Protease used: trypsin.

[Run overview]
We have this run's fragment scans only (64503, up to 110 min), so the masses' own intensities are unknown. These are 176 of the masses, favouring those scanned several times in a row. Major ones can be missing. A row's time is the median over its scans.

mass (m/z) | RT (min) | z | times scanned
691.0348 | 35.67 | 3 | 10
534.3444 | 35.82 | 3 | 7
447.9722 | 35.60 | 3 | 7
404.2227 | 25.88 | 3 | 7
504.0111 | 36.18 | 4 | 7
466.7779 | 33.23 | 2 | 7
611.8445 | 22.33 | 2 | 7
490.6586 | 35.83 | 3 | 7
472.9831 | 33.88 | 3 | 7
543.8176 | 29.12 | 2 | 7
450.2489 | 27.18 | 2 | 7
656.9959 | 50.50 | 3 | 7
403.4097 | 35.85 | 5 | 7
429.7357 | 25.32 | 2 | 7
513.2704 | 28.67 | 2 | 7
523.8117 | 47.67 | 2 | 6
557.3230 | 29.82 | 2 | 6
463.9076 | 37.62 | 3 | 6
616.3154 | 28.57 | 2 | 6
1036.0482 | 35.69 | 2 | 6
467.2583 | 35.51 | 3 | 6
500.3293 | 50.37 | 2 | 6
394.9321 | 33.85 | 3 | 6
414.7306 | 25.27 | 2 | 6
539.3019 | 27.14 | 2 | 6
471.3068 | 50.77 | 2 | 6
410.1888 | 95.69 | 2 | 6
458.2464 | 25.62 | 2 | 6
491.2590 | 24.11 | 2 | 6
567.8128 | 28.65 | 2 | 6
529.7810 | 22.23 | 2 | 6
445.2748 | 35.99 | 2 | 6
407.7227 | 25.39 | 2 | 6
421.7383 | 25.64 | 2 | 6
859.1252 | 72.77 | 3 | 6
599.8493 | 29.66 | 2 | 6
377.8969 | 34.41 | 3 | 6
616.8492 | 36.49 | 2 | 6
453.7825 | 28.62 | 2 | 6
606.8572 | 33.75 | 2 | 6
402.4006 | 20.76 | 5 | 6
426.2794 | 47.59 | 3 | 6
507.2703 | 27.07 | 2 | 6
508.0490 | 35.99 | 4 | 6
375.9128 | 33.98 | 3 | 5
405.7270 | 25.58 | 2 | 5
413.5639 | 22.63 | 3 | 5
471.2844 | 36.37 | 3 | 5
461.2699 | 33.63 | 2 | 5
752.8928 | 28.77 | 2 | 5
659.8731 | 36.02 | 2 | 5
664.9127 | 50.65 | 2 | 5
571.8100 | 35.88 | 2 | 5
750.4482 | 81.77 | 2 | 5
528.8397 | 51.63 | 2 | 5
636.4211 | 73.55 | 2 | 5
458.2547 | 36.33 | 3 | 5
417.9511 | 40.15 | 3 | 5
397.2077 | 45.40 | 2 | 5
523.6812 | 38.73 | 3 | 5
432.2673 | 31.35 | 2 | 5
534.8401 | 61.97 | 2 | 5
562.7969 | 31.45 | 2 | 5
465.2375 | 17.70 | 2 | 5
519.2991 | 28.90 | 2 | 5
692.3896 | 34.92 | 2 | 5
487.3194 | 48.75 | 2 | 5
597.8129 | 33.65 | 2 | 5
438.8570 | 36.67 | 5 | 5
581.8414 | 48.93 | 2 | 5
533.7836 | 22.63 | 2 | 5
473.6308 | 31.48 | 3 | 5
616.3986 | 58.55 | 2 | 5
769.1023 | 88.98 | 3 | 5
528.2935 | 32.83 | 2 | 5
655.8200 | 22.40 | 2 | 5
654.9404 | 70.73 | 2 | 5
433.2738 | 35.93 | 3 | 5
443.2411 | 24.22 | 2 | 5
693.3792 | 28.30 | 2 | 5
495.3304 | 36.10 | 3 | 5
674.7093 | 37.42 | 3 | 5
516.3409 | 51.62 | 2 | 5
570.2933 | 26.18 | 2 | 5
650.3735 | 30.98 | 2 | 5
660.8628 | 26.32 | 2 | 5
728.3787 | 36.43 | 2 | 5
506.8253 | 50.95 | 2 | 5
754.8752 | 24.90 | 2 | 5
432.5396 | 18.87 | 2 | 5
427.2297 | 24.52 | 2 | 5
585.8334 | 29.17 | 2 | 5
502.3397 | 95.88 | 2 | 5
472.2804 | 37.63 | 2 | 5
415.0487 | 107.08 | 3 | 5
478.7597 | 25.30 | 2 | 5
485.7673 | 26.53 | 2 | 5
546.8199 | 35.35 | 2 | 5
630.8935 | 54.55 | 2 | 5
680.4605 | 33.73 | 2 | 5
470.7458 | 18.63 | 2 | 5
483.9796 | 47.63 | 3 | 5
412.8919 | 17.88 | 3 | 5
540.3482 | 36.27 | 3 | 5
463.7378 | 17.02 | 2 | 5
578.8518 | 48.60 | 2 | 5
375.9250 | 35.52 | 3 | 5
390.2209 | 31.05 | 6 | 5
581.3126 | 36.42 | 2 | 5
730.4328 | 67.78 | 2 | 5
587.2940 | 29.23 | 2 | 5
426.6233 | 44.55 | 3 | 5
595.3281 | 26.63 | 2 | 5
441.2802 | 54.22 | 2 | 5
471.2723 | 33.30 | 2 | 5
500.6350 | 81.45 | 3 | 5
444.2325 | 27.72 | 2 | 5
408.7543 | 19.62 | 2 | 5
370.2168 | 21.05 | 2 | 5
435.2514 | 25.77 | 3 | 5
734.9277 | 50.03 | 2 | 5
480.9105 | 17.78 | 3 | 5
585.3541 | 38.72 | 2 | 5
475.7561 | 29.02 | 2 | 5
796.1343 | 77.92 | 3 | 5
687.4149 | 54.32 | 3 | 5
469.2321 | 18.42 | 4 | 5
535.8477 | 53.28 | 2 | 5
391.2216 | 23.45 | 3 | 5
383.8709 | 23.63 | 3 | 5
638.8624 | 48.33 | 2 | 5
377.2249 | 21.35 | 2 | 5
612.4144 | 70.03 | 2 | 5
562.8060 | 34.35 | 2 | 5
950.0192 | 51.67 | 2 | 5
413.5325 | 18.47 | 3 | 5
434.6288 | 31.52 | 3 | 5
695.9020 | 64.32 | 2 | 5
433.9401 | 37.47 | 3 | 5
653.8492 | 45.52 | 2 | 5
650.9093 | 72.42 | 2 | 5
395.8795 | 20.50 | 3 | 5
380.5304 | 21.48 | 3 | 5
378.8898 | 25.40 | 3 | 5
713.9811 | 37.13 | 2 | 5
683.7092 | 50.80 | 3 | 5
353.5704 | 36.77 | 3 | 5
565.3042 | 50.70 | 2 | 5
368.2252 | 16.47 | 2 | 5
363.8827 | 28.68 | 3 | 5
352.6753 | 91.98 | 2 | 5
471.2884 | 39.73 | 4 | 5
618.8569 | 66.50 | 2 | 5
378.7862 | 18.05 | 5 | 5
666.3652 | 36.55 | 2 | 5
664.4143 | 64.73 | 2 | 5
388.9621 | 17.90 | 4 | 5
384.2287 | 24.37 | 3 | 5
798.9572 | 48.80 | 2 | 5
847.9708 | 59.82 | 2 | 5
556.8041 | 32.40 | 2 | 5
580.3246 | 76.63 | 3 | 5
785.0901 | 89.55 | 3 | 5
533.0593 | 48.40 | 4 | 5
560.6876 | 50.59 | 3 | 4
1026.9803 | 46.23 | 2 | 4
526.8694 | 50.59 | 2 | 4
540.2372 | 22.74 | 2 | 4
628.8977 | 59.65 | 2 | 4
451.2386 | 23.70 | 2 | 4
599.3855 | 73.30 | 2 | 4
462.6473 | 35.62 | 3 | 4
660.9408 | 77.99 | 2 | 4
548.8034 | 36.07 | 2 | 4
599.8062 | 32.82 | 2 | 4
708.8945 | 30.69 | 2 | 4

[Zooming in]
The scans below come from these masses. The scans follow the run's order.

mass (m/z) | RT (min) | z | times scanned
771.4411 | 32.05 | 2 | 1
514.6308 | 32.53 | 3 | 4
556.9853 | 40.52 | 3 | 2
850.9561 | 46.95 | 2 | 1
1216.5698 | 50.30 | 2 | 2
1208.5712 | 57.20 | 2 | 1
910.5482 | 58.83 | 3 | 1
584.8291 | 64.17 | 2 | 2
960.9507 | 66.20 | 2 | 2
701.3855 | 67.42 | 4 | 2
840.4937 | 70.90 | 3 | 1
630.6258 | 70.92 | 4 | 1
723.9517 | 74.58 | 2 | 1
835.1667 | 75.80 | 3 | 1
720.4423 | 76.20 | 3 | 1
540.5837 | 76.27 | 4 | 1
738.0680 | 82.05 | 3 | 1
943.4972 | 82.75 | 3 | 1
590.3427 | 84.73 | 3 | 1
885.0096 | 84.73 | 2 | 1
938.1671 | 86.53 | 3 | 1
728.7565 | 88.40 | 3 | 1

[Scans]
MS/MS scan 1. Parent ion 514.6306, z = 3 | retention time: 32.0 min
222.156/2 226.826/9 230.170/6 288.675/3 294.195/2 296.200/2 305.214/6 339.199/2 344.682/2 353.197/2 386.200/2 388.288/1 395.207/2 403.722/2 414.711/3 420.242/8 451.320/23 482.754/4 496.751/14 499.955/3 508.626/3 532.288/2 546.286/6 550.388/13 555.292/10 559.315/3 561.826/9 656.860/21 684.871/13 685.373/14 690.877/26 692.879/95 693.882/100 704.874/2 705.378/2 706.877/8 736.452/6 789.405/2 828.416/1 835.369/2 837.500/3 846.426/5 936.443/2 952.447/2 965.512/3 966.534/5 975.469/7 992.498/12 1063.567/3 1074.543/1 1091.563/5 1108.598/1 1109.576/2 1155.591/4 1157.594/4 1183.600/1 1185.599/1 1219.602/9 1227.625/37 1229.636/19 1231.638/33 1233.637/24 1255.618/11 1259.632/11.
Annotation: 451.320 is y1 +K[+304.2071]; 550.388 is y2 +V; 736.452 is y4 +GE; 837.500 is y5 +T; 966.534 is y6 +E; 561.826 is y7++ +R; 420.242 is b1 +[+304.2071]-D; 288.675 is b2++ +R; 705.378 is b3 +E; 353.197 is b3++; 403.722 is b4++ +T; 992.498 is b6 +GE; 496.751 is b6++; 1091.563 is b7 +V; 546.286 is b7++; 559.315 is b2-NH3; 344.682 is b3-NH3++; 789.405 is b4-NH3; 395.207 is b4-NH3++; 846.426 is b5-NH3; 975.469 is b6-NH3; 1074.543 is b7-NH3; 1063.567 is a7; 508.626 is parent-H2O+++; 305.214 is intact tag
Candidate: [+304.2071]-DRETGEVK[+304.2071]
Match probability: 99%

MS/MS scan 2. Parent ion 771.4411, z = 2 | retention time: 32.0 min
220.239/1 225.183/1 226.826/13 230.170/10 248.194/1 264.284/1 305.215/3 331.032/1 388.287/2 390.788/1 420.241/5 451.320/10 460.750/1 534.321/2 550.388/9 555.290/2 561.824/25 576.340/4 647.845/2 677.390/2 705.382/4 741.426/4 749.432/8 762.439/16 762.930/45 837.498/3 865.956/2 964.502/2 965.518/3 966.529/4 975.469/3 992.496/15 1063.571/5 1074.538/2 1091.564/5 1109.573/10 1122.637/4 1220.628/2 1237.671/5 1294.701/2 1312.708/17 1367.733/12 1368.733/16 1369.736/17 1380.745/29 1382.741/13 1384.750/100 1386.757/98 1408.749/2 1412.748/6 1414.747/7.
The same neutral mass as scan 1, at another charge and at about the same time. Recurring here: that scan's b1, b3, b6, b7, y1, y2, y5 and y7++.
Annotation: 451.320 is y1 +K[+304.2071]; 550.388 is y2 +V; 837.498 is y5 +TGE; 1122.637 is y7 +RE; 561.824 is y7++; 420.241 is b1 +[+304.2071]-D; 576.340 is b2 +R; 705.382 is b3 +E; 992.496 is b6 +TGE; 1091.564 is b7 +V; 975.469 is b6-NH3; 1074.538 is b7-NH3; 677.390 is a3; 964.502 is a6; 1063.571 is a7; 762.439 is parent-H2O++; 762.930 is parent-NH3++; 305.215 is intact tag
Candidate: [+304.2071]-DRETGEVK[+304.2071]
Match probability: 98%

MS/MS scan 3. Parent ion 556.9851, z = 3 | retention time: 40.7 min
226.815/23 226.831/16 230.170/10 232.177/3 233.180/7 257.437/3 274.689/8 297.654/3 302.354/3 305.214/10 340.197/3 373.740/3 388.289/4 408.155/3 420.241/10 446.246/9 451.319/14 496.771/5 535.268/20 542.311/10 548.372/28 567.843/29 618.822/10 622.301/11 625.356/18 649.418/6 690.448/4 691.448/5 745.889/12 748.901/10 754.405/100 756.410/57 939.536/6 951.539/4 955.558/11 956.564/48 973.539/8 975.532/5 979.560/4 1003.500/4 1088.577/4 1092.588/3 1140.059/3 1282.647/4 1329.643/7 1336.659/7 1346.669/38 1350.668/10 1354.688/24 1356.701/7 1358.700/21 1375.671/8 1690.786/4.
Annotation: 451.319 is y1 +K[+304.2071]; 548.372 is y2 +P; 274.689 is y2++; 649.418 is y3 +T; 567.843 is y7++; 625.356 is y8++ +D; 420.241 is b1 +[+304.2071]-D; 535.268 is b2 +D; 622.301 is b3 +S; 446.246 is b5++ +LR; 1003.500 is b6-NH3; 305.214 is intact tag
Candidate: [+304.2071]-DDSLRETPK[+304.2071]
Match probability: 99%

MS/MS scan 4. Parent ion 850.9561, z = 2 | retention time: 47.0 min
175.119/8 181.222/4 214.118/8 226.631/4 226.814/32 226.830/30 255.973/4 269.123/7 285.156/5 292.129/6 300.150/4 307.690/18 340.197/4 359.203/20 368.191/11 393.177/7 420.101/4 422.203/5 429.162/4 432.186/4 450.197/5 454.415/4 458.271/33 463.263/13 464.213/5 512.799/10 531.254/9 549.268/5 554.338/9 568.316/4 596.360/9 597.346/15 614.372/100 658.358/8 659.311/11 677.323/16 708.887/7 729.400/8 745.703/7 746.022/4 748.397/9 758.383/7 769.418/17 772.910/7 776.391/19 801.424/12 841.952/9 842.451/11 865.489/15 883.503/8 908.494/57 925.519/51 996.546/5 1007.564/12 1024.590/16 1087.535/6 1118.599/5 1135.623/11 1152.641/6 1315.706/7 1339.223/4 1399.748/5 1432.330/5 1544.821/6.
Annotation: 175.119 is y1 +R; 359.203 is y3 +PS; 614.372 is y5 +VR; 729.400 is y6 +D; 925.519 is y8 +PV; 463.263 is y8++; 1024.590 is y9 +V; 512.799 is y9++; 1152.641 is y10 +Q; 1315.706 is y11 +Y; 658.358 is y11++; 708.887 is y12++ +T; 1544.821 is y14 +GA; 772.910 is y14++; 801.424 is y15++ +G; 214.118 is b3 +VGG; 285.156 is b4 +A; 549.268 is b6 +TY; 677.323 is b7 +Q; 776.391 is b8 +V; 1087.535 is b11 +PVD; 596.360 is y5-H2O; 597.346 is y5-NH3; 908.494 is y8-NH3; 1007.564 is y9-NH3; 1135.623 is y10-NH3; 568.316 is y10-NH3++; 368.191 is b5-H2O; 531.254 is b6-H2O; 659.311 is b7-H2O; 758.383 is b8-H2O; 748.397 is a8; 841.952 is parent-H2O++; 842.451 is parent-NH3++; 292.129 is int. YQ; 393.177 is int. TYQ; 464.213 is int. ATYQ
Candidate: VGGATYQVPVDVRPSR
Match probability: 99%

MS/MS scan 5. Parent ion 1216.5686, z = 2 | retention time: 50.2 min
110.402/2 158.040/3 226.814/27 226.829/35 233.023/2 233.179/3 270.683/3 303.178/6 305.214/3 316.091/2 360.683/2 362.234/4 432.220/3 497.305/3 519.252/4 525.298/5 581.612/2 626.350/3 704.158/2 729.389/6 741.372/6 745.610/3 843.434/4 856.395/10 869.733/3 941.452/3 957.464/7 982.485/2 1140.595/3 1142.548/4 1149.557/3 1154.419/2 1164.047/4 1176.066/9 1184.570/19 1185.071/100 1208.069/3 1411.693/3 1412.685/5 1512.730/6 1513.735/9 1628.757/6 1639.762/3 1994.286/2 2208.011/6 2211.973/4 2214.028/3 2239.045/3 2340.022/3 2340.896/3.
Annotation: 303.178 is y2 +QR; 432.220 is y3 +E; 519.252 is y4 +S; 729.389 is y6 +PL; 843.434 is y7 +N; 362.234 is b1 +[+304.2071]-G; 525.298 is b2 +Y; 626.350 is b3 +T; 741.372 is b4 +D; 856.395 is b5 +D; 1411.693 is y13-CH4SO; 1512.730 is y14-CH4SO; 1639.762 is b13-CH4SO; 497.305 is a2; 1184.570 is parent-CH4SO++; 1208.069 is parent-NH3++; 305.214 is intact tag; 1412.685 is y13-CH4SO isotope; 1513.735 is y14-CH4SO isotope
Candidate: [+304.2071]-GYTDDTGSQM[+15.9949]VNNPLSEQR
Match probability: 99%

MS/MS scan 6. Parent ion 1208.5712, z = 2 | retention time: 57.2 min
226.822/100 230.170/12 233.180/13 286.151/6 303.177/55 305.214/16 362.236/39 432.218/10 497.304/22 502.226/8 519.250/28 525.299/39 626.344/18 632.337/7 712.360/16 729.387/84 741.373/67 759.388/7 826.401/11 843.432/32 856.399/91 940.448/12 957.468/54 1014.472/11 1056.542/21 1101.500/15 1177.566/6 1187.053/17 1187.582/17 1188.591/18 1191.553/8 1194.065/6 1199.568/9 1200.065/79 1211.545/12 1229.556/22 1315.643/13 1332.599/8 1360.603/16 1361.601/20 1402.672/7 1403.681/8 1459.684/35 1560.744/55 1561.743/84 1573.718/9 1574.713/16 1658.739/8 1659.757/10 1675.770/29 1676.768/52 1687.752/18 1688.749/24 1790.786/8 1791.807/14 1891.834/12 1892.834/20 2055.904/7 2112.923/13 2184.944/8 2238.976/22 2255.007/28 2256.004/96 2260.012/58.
Relative to scan 5, this peptide measures about 15.99 Da lighter. Shared peaks include scan 5's b3, b4, b5, y2, y3, y4, y6 and y7.
Annotation: 303.177 is y2 +QR; 432.218 is y3 +E; 519.250 is y4 +S; 632.337 is y5 +L; 729.387 is y6 +P; 843.432 is y7 +N; 957.468 is y8 +N; 1056.542 is y9 +V; 1187.582 is y10 +M; 1315.643 is y11 +Q; 1402.672 is y12 +S; 1560.744 is y14 +TG; 1675.770 is y15 +D; 1790.786 is y16 +D; 1891.834 is y17 +T; 362.236 is b1 +[+304.2071]-G; 525.299 is b2 +Y; 626.344 is b3 +T; 741.373 is b4 +D; 856.399 is b5 +D; 1014.472 is b7 +TG; 1101.500 is b8 +S; 1229.556 is b9 +Q; 1360.603 is b10 +M; 1573.718 is b12 +VN; 1687.752 is b13 +N; 286.151 is y2-NH3; 502.226 is y4-NH3; 712.360 is y6-NH3; 826.401 is y7-NH3; 940.448 is y8-NH3; 1658.739 is y15-NH3; 1211.545 is b9-H2O; 497.304 is a2; 1332.599 is a10; 1659.757 is a13; 1199.568 is parent-H2O++; 1200.065 is parent-NH3++; 305.214 is intact tag; 1188.591 is y10 isotope; 1361.601 is b10 isotope; 1403.681 is y12 isotope; 1561.743 is y14 isotope; 1574.713 is b12 isotope; 1676.768 is y15 isotope; 1688.749 is b13 isotope; 1892.834 is y17 isotope
Candidate: [+304.2071]-GYTDDTGSQMVNNPLSEQR
Match probability: 99%

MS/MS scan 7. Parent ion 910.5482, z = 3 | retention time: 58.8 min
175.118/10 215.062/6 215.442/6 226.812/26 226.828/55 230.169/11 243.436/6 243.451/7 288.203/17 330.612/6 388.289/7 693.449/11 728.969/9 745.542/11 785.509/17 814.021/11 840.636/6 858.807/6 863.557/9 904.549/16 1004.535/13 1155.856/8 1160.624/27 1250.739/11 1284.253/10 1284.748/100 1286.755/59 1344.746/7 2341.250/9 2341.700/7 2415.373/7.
Annotation: 175.118 is y1 +R; 288.203 is y2 +L; 1004.535 is y10; 1160.624 is y12 +GV; 1344.746 is y14 +AL; 693.449 is b4++; 728.969 is b5++ +A; 785.509 is b6++ +L; 814.021 is b7++ +G; 863.557 is b8++ +V; 904.549 is parent-H2O+++
Candidate: [+304.2071]-K[+304.2071]K[+304.2071]SEALGVSTVTAGAELR
Match probability: 90%

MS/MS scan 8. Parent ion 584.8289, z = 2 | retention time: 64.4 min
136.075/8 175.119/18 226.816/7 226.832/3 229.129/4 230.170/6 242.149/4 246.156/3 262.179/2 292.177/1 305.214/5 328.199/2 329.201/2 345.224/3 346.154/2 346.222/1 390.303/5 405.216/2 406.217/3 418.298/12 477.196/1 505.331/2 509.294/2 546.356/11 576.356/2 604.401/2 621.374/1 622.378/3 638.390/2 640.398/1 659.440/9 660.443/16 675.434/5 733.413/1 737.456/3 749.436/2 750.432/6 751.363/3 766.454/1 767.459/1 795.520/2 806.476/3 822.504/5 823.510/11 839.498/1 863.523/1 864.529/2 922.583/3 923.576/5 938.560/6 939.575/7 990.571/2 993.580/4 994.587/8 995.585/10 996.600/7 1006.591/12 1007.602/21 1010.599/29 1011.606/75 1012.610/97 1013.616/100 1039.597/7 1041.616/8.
Annotation: 175.119 is y1 +R; 751.363 is y7; 418.298 is b1 +[+304.2071]-L; 505.331 is b2 +S; 604.401 is b3 +V; 675.434 is b4 +A; 806.476 is b5 +M; 346.154 is y3-NH3; 477.196 is y4-NH3; 390.303 is a1; 305.214 is intact tag
Candidate: [+304.2071]-LSVAMMGR
Match probability: 90%
Likely interfering peptide: [+304.2071]-IQLYVAR (2+, m/z 583.86): 246.156 is y2; 345.224 is y3; 546.356 is b2; 621.374 is y5; 659.440 is b3; 822.504 is b4

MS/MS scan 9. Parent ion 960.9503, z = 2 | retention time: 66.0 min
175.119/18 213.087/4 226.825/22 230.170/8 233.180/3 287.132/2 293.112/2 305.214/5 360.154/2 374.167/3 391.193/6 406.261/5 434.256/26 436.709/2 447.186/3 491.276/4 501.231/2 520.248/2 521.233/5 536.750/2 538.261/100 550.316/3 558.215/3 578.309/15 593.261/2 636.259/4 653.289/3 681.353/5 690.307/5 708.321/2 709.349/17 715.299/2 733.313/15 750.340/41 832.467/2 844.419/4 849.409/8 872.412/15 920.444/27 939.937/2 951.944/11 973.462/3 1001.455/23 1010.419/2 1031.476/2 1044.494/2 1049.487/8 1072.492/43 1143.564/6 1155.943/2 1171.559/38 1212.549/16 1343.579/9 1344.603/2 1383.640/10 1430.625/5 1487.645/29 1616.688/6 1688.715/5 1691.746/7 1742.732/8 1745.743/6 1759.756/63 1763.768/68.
Annotation: 175.119 is y1 +R; 391.193 is y3 +SE; 538.261 is y4 +F; 653.289 is y5 +D; 750.340 is y6 +P; 849.409 is y7 +V; 920.444 is y8 +A; 1049.487 is y9 +E; 1212.549 is y10 +Y; 1343.579 is y11 +M; 1430.625 is y12 +S; 1487.645 is y13 +G; 434.256 is b1 +[+304.2071]-E; 491.276 is b2 +G; 578.309 is b3 +S; 709.349 is b4 +M; 872.412 is b5 +Y; 1001.455 is b6 +E; 1072.492 is b7 +A; 1171.559 is b8 +V; 1383.640 is b10 +PD; 287.132 is y2-NH3; 374.167 is y3-NH3; 520.248 is y4-H2O; 521.233 is y4-NH3; 636.259 is y5-NH3; 733.313 is y6-NH3; 1031.476 is y9-H2O; 406.261 is a1; 550.316 is a3; 681.353 is a4; 844.419 is a5; 973.462 is a6; 1044.494 is a7; 1143.564 is a8; 951.944 is parent-H2O++; 213.087 is int. PD; 293.112 is int. YE; 360.154 is int. PDF; 447.186 is int. PDFS; 305.214 is intact tag
Candidate: [+304.2071]-EGSMYEAVPDFSER
Match probability: 99%

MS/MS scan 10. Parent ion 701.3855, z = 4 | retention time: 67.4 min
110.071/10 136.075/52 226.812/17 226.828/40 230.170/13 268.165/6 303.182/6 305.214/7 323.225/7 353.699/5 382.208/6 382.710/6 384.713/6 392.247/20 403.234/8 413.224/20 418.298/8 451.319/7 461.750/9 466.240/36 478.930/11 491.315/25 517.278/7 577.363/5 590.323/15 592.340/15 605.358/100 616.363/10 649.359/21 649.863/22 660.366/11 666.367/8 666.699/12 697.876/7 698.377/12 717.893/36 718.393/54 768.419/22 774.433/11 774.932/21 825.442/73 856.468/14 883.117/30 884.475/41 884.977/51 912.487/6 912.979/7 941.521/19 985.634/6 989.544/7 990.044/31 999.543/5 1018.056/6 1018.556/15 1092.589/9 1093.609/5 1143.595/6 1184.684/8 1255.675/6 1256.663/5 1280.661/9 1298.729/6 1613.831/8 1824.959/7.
Annotation: 466.240 is y3 +YQR; 592.340 is y7++; 649.359 is y8++ +N; 717.893 is y9++ +H; 478.930 is y9+++; 774.433 is y10++ +I; 884.475 is y12++ +GY; 989.544 is y14++ +PL; 1018.056 is y15++ +G; 392.247 is b1 +[+304.2071]-S; 491.315 is b2 +V; 605.358 is b3 +N; 768.419 is b4 +Y; 825.442 is b5 +G; 1018.556 is b7-NH3; 577.363 is a3; 268.165 is int. GPL; 110.071 is imm. H; 136.075 is imm. Y; 305.214 is intact tag; 649.863 is y8++ isotope; 718.393 is y9++ isotope; 884.977 is y12++ isotope
Candidate: [+304.2071]-SVNYGPLGYIHNGK[+304.2071]IDYQR
Match probability: 99%

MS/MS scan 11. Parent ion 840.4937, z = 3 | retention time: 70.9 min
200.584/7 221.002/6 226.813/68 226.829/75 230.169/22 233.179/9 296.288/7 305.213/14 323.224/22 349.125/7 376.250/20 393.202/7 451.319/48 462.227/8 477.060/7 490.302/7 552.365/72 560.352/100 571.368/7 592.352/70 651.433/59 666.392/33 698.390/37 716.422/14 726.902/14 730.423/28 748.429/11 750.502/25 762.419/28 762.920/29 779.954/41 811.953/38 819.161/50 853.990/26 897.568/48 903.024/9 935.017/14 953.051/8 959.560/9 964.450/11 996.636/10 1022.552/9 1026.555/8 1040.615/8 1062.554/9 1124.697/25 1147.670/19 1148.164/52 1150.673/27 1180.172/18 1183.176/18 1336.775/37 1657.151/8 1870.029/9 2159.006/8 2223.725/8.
Annotation: 451.319 is y1 +K[+304.2071]; 552.365 is y2 +T; 651.433 is y3 +V; 750.502 is y4 +V; 897.568 is y5 +F; 996.636 is y6 +V; 1124.697 is y8 +GA; 1336.775 is y10 +PD; 376.250 is b1 +[+304.2071]-A; 592.352 is b5++; 698.390 is b7++ +PD; 726.902 is b8++ +G; 762.419 is b9++ +A; 811.953 is b10++ +V; 935.017 is b12++ +FV; 819.161 is parent-CH4SO+++; 305.213 is intact tag; 762.920 is b9++ isotope
Candidate: [+304.2071]-AM[+15.9949]IK[+304.2071]DPDGAVFVVTK[+304.2071]
Match probability: 99%

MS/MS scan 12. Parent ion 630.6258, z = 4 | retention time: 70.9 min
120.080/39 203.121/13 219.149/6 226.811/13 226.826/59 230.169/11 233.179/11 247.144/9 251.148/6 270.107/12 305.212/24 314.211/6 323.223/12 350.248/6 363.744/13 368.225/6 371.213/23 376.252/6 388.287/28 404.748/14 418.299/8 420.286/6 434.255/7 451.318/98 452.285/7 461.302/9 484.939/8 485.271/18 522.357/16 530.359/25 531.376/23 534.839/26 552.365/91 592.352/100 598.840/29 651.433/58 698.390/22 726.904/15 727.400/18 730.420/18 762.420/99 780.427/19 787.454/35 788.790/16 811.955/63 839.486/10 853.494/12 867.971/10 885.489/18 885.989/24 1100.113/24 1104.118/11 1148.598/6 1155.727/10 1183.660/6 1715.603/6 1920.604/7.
The same neutral mass as scan 11, in a different charge state and at about the same time. The peaks in common include that scan's b5++, b7++, b8++, b9++, b10++, y1, y2 and y3.
Annotation: 451.318 is y1 +K[+304.2071]; 552.365 is y2 +T; 651.433 is y3 +V; 376.252 is b1 +[+304.2071]-A; 534.839 is b4++ +M[+15.9949]IK[+304.2071]; 592.352 is b5++ +D; 698.390 is b7++ +PD; 726.904 is b8++ +G; 762.420 is b9++ +A; 811.955 is b10++ +V; 885.489 is b11++ +F; 219.149 is int. VF-CO; 247.144 is int. VF; 270.107 is int. PDG; 120.080 is imm. F; 305.212 is intact tag; 727.400 is b8++ isotope; 885.989 is b11++ isotope
Candidate: [+304.2071]-AM[+15.9949]IK[+304.2071]DPDGAVFVVTK[+304.2071]
Match probability: 99%

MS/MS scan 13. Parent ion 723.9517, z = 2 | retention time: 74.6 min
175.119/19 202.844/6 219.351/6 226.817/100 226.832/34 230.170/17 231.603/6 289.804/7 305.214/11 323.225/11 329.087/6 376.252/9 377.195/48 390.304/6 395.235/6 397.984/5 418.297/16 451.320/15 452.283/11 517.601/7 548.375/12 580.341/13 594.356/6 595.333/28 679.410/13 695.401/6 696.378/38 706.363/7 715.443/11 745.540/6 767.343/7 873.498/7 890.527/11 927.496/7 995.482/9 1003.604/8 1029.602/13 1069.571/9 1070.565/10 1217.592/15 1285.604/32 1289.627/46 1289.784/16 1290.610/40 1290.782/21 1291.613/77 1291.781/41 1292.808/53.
Annotation: 175.119 is y1 +R; 715.443 is y7; 1029.602 is y10 +SLN; 418.297 is b1 +[+304.2071]-L; 890.527 is b6; 1003.604 is b7 +I; 873.498 is b6-NH3; 390.304 is a1; 305.214 is intact tag
Candidate: [+304.2071]-LSLNGTIIVGR
Match probability: 90%

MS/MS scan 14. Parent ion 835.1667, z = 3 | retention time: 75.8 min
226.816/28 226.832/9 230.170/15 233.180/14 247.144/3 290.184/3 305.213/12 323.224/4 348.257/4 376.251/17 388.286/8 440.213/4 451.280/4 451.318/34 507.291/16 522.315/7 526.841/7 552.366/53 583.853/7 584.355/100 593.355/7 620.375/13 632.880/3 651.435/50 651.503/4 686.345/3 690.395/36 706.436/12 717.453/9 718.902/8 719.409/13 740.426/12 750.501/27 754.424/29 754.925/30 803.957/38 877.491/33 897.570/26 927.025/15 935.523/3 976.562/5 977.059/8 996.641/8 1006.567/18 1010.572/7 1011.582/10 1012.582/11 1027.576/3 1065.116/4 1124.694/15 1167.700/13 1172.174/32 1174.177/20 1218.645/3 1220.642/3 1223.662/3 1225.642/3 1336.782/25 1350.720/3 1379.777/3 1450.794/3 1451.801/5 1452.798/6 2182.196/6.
Against scan 11, the neutral mass is about 15.98 Da lighter. The peaks in common include scan 11's y1, y2, y3, y4, y5, y6, y8 and y10. Moved by the same mass, divided by the ion's charge: that scan's b5++ to 584.355, b7++ to 690.395, b8++ to 718.902, b9++ to 754.424, b10++ to 803.957.
Annotation: 451.318 is y1 +K[+304.2071]; 552.366 is y2 +T; 651.435 is y3 +V; 750.501 is y4 +V; 897.570 is y5 +F; 996.641 is y6 +V; 1124.694 is y8 +GA; 1336.782 is y10 +PD; 1451.801 is y11 +D; 376.251 is b1 +[+304.2071]-A; 507.291 is b2 +M; 620.375 is b3 +I; 526.841 is b4++ +K[+304.2071]; 1167.700 is b5 +D; 584.355 is b5++; 632.880 is b6++ +P; 1379.777 is b7 +D; 690.395 is b7++; 718.902 is b8++ +G; 754.424 is b9++ +A; 803.957 is b10++ +V; 877.491 is b11++ +F; 927.025 is b12++ +V; 976.562 is b13++ +V; 348.257 is a1; 247.144 is int. VF; 440.213 is int. PDGAV; 305.213 is intact tag; 719.409 is b8++ isotope; 754.925 is b9++ isotope; 977.059 is b13++ isotope; 1452.798 is y11 isotope
Candidate: [+304.2071]-AMIK[+304.2071]DPDGAVFVVTK[+304.2071]
Match probability: 99%

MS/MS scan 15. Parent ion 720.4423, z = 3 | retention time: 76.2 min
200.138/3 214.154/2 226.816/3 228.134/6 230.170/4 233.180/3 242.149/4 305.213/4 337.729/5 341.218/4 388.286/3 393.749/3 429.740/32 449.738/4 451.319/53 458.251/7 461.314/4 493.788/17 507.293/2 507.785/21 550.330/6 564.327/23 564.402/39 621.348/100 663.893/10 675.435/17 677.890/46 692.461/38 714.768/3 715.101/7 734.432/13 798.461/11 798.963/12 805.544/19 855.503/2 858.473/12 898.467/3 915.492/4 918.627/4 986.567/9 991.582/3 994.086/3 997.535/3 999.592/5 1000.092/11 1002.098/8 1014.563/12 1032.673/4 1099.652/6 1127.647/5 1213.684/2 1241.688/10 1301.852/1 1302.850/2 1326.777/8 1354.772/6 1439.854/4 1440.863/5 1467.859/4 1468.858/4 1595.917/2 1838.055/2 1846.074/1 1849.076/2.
Annotation: 451.319 is y1 +K[+304.2071]; 564.402 is y2 +I; 692.461 is y3 +Q; 805.544 is y4 +I; 918.627 is y5 +L; 1032.673 is y6 +N; 1301.852 is y9 +GVI; 461.314 is b1 +[+304.2071]-R; 858.473 is b5; 429.740 is b5++; 915.492 is b6 +G; 458.251 is b6++; 1014.563 is b7 +V; 507.785 is b7++; 1127.647 is b8 +I; 564.327 is b8++; 1241.688 is b9 +N; 621.348 is b9++; 1354.772 is b10 +L; 677.890 is b10++; 1467.859 is b11 +I; 734.432 is b11++; 1595.917 is b12 +Q; 798.461 is b12++; 675.435 is y3-NH3; 898.467 is b6-NH3; 449.738 is b6-NH3++; 997.535 is b7-NH3; 986.567 is a7; 1099.652 is a8; 1326.777 is a10; 1439.854 is a11; 714.768 is parent-NH3+++; 200.138 is int. IN-CO; 214.154 is int. IQ-CO; 228.134 is int. IN; 242.149 is int. IQ; 341.218 is int. INL; 305.213 is intact tag; 715.101 is parent-NH3+++ isotope; 798.963 is b12++ isotope; 1302.850 is y9 isotope; 1440.863 is a11 isotope; 1468.858 is b11 isotope
Candidate: [+304.2071]-RPANDGVINLIQIK[+304.2071]
Match probability: 99%

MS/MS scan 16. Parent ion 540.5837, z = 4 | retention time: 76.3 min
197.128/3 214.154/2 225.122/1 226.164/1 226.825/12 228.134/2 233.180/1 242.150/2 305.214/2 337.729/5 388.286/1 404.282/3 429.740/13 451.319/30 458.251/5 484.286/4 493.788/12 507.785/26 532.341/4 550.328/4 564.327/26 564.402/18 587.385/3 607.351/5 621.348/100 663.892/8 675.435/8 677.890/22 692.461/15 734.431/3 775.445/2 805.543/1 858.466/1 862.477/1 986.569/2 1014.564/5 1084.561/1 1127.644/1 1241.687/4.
The same neutral mass as scan 15, in a different charge state and at about the same time. The peaks in common include scan 15's b9, b9++, b10++, b11++, y1, y2, y3 and y4.
Annotation: 451.319 is y1 +K[+304.2071]; 226.164 is y1++; 564.402 is y2 +I; 692.461 is y3 +Q; 805.543 is y4 +I; 858.466 is b5; 429.740 is b5++; 458.251 is b6++ +G; 1014.564 is b7 +V; 507.785 is b7++; 1127.644 is b8 +I; 564.327 is b8++; 1241.687 is b9 +N; 621.348 is b9++; 677.890 is b10++ +L; 734.431 is b11++ +I; 675.435 is y3-NH3; 986.569 is a7; 214.154 is int. IQ-CO; 228.134 is int. IN; 242.150 is int. IQ; 305.214 is intact tag
Candidate: [+304.2071]-RPANDGVINLIQIK[+304.2071]
Match probability: 99%

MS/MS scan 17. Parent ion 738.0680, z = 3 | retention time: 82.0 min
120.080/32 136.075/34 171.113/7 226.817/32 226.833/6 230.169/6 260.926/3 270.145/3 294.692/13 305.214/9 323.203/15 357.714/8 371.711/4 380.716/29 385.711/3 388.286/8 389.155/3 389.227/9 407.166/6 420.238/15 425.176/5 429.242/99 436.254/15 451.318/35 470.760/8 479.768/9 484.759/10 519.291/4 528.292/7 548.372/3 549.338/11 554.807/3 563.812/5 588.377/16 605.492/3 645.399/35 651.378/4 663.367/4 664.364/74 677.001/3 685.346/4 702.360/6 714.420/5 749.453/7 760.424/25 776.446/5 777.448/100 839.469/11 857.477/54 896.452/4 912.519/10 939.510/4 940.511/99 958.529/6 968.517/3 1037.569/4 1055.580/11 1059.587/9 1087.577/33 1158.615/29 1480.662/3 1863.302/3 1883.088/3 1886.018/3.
Annotation: 451.318 is y1 +K[+304.2071]; 588.377 is y2 +H; 294.692 is y2++; 645.399 is y3 +G; 323.203 is y3++; 436.254 is b1 +[+304.2071]-M; 549.338 is b2 +I; 664.364 is b3 +D; 777.448 is b4 +L; 940.511 is b5 +Y; 1087.577 is b6 +F; 1158.615 is b7 +A; 371.711 is y4-NH3++; 839.469 is y5-NH3; 420.238 is y5-NH3++; 470.760 is y6-NH3++; 1037.569 is y7-NH3; 519.291 is y7-NH3++; 554.807 is y8-NH3++; 749.453 is a4; 912.519 is a5; 1059.587 is a6; 270.145 is int. APT; 120.080 is imm. F; 136.075 is imm. Y; 305.214 is intact tag
Candidate: [+304.2071]-MIDLYFAPTPNGHK[+304.2071]
Match probability: 90%

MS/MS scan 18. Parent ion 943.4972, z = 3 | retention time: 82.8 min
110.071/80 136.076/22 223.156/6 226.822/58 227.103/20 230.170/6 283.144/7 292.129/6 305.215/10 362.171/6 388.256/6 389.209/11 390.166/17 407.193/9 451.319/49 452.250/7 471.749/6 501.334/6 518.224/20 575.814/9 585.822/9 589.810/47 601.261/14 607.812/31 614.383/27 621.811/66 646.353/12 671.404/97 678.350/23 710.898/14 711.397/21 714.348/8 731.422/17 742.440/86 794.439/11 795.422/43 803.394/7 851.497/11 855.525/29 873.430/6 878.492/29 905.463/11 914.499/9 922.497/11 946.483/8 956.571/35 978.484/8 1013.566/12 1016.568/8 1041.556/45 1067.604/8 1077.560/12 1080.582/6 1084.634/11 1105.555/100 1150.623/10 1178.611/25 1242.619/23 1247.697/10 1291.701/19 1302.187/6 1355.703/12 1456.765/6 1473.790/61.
Annotation: 451.319 is y1 +K[+304.2071]; 614.383 is y2 +Y; 671.404 is y3 +G; 742.440 is y4 +A; 855.525 is y5 +L; 956.571 is y6 +T; 1084.634 is y7 +Q; 1247.697 is y8 +Y; 1473.790 is y10 +PE; 452.250 is b1 +[+304.2071]-M[+15.9949]; 795.422 is b4 +LTE; 1105.555 is b6 +FY; 1242.619 is b7 +H; 621.811 is b7++; 1355.703 is b8 +L; 678.350 is b8++; 1067.604 is y7-NH3; 1456.765 is y10-NH3; 501.334 is b2-CH4SO; 731.422 is b4-CH4SO; 878.492 is b5-CH4SO; 1041.556 is b6-CH4SO; 1178.611 is b7-CH4SO; 1291.701 is b8-CH4SO; 978.484 is b13-H2O++; 1077.560 is a6; 227.103 is int. PE; 292.129 is int. YQ; 390.166 is int. PEY; 518.224 is int. PEYQ; 110.071 is imm. H; 136.076 is imm. Y; 305.215 is intact tag
Candidate: [+304.2071]-M[+15.9949]LTEFYHLPEYQTLAGYK[+304.2071]
Match probability: 99%

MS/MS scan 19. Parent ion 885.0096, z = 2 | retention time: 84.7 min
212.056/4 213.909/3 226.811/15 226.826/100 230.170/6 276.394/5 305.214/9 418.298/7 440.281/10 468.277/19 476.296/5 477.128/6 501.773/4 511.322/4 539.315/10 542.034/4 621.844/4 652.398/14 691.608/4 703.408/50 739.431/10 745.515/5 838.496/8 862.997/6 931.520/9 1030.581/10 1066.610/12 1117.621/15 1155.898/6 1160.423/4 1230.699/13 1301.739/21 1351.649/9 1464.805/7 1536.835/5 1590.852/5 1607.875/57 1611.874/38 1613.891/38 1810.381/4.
Annotation: 703.408 is y6; 931.520 is y8 +ID; 1030.581 is y9 +V; 1117.621 is y10 +S; 1230.699 is y11 +L; 1301.739 is y12 +A; 468.277 is b1 +[+304.2071]-Y; 539.315 is b2 +A; 652.398 is b3 +L; 739.431 is b4 +S; 838.496 is b5 +V; 1066.610 is b7 +ID; 440.281 is a1; 511.322 is a2; 305.214 is intact tag
Candidate: [+304.2071]-YALSVIDVTNTLR
Match probability: 99%

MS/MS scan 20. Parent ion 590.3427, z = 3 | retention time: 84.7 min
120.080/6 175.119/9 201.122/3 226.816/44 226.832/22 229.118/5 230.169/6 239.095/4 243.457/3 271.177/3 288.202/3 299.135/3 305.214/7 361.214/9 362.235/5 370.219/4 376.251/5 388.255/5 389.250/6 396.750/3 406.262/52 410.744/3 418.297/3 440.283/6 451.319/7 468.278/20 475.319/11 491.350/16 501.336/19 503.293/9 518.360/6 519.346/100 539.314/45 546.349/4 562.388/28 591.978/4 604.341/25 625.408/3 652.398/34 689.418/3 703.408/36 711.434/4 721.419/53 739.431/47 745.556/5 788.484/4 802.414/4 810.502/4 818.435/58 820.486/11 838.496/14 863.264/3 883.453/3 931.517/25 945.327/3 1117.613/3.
Same neutral mass as scan 19, at another charge and at about the same time. The peaks in common include that scan's b1, b2, b3, b4, b5, y6, y8 and y10.
Annotation: 175.119 is y1 +R; 288.202 is y2 +L; 389.250 is y3 +T; 503.293 is y4 +N; 604.341 is y5 +T; 703.408 is y6 +V; 818.435 is y7 +D; 931.517 is y8 +I; 1117.613 is y10 +SV; 468.278 is b1 +[+304.2071]-Y; 539.314 is b2 +A; 652.398 is b3 +L; 739.431 is b4 +S; 838.496 is b5 +V; 271.177 is y2-NH3; 721.419 is b4-H2O; 820.486 is b5-H2O; 440.283 is a1; 711.434 is a4; 810.502 is a5; 201.122 is int. LS; 229.118 is int. ID; 305.214 is intact tag
Candidate: [+304.2071]-YALSVIDVTNTLR
Match probability: 99%

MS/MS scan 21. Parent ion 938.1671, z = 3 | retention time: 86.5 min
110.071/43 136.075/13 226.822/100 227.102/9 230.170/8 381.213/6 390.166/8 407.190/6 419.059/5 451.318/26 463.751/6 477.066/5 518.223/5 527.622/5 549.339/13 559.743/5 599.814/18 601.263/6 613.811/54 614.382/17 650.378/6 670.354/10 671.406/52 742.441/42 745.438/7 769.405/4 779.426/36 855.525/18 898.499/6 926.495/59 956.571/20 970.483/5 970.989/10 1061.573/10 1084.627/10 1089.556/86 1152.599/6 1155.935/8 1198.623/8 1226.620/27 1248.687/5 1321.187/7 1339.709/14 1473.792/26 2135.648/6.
Relative to scan 18, this peptide measures about 15.99 Da lighter. Recurring here: scan 18's y1, y2, y3, y4, y5, y6, y7 and y10. Moved by the same mass, divided by the ion's charge: scan 18's b4 to 779.426, b6 to 1089.556, b7 to 1226.620, b7++ to 613.811, b8 to 1339.709.
Annotation: 451.318 is y1 +K[+304.2071]; 614.382 is y2 +Y; 671.406 is y3 +G; 742.441 is y4 +A; 855.525 is y5 +L; 956.571 is y6 +T; 1084.627 is y7 +Q; 1473.792 is y10 +PEY; 549.339 is b2 +[+304.2071]-ML; 650.378 is b3 +T; 779.426 is b4 +E; 926.495 is b5 +F; 1089.556 is b6 +Y; 1226.620 is b7 +H; 613.811 is b7++; 1339.709 is b8 +L; 670.354 is b8++; 970.483 is b13-H2O++; 898.499 is a5; 1198.623 is a7; 227.102 is int. PE; 390.166 is int. PEY; 518.223 is int. PEYQ; 110.071 is imm. H; 136.075 is imm. Y; 970.989 is b13-H2O++ isotope
Candidate: [+304.2071]-MLTEFYHLPEYQTLAGYK[+304.2071]
Match probability: 99%

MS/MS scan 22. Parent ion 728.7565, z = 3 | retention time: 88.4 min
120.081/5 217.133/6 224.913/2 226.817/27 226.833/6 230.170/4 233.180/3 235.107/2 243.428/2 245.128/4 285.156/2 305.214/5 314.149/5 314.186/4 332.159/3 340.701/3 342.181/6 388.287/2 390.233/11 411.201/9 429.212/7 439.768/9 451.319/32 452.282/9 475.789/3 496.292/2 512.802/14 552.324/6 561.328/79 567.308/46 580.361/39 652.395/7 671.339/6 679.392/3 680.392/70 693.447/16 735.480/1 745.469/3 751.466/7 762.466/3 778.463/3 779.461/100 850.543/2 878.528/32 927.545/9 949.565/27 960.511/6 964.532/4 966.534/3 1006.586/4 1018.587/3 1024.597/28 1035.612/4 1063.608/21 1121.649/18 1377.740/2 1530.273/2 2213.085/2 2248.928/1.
Annotation: 451.319 is y1 +K[+304.2071]; 580.361 is y2 +E; 693.447 is y3 +L; 927.545 is y5 +FS; 1024.597 is y6 +P; 512.802 is y6++; 1121.649 is y7 +P; 561.328 is y7++; 452.282 is b1 +[+304.2071]-F; 567.308 is b2 +D; 680.392 is b3 +I; 779.461 is b4 +V; 878.528 is b5 +V; 949.565 is b6 +A; 1063.608 is b7 +N; 762.466 is y4-H2O; 1006.586 is y6-H2O; 552.324 is y7-H2O++; 652.395 is a3; 751.466 is a4; 1035.612 is a7; 217.133 is int. PF-CO; 235.107 is int. FS; 245.128 is int. PF; 285.156 is int. VAN; 314.149 is int. PFS-H2O; 332.159 is int. PFS; 342.181 is int. PPF; 429.212 is int. PPFS; 671.339 is int. PPFSLE; 120.081 is imm. F; 305.214 is intact tag
Candidate: [+304.2071]-FDIVVANPPFSLEK[+304.2071]
Match probability: 99%

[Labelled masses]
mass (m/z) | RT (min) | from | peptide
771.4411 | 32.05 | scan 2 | [+304.2071]-DRETGEVK[+304.2071]
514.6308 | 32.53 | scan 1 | [+304.2071]-DRETGEVK[+304.2071]
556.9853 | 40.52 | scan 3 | [+304.2071]-DDSLRETPK[+304.2071]
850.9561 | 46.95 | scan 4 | VGGATYQVPVDVRPSR
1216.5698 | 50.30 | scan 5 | [+304.2071]-GYTDDTGSQM[+15.9949]VNNPLSEQR
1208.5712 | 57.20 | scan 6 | [+304.2071]-GYTDDTGSQMVNNPLSEQR
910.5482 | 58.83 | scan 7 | [+304.2071]-K[+304.2071]K[+304.2071]SEALGVSTVTAGAELR
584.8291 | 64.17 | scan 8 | [+304.2071]-LSVAMMGR
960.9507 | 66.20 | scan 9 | [+304.2071]-EGSMYEAVPDFSER
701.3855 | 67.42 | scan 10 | [+304.2071]-SVNYGPLGYIHNGK[+304.2071]IDYQR
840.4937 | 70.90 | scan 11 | [+304.2071]-AM[+15.9949]IK[+304.2071]DPDGAVFVVTK[+304.2071]
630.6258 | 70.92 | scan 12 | [+304.2071]-AM[+15.9949]IK[+304.2071]DPDGAVFVVTK[+304.2071]
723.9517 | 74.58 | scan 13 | [+304.2071]-LSLNGTIIVGR
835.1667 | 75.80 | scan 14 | [+304.2071]-AMIK[+304.2071]DPDGAVFVVTK[+304.2071]
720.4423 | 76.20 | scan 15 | [+304.2071]-RPANDGVINLIQIK[+304.2071]
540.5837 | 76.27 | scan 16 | [+304.2071]-RPANDGVINLIQIK[+304.2071]
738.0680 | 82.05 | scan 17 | [+304.2071]-MIDLYFAPTPNGHK[+304.2071]
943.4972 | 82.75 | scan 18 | [+304.2071]-M[+15.9949]LTEFYHLPEYQTLAGYK[+304.2071]
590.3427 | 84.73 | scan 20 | [+304.2071]-YALSVIDVTNTLR
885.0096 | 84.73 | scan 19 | [+304.2071]-YALSVIDVTNTLR
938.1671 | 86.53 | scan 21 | [+304.2071]-MLTEFYHLPEYQTLAGYK[+304.2071]
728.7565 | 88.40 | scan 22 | [+304.2071]-FDIVVANPPFSLEK[+304.2071]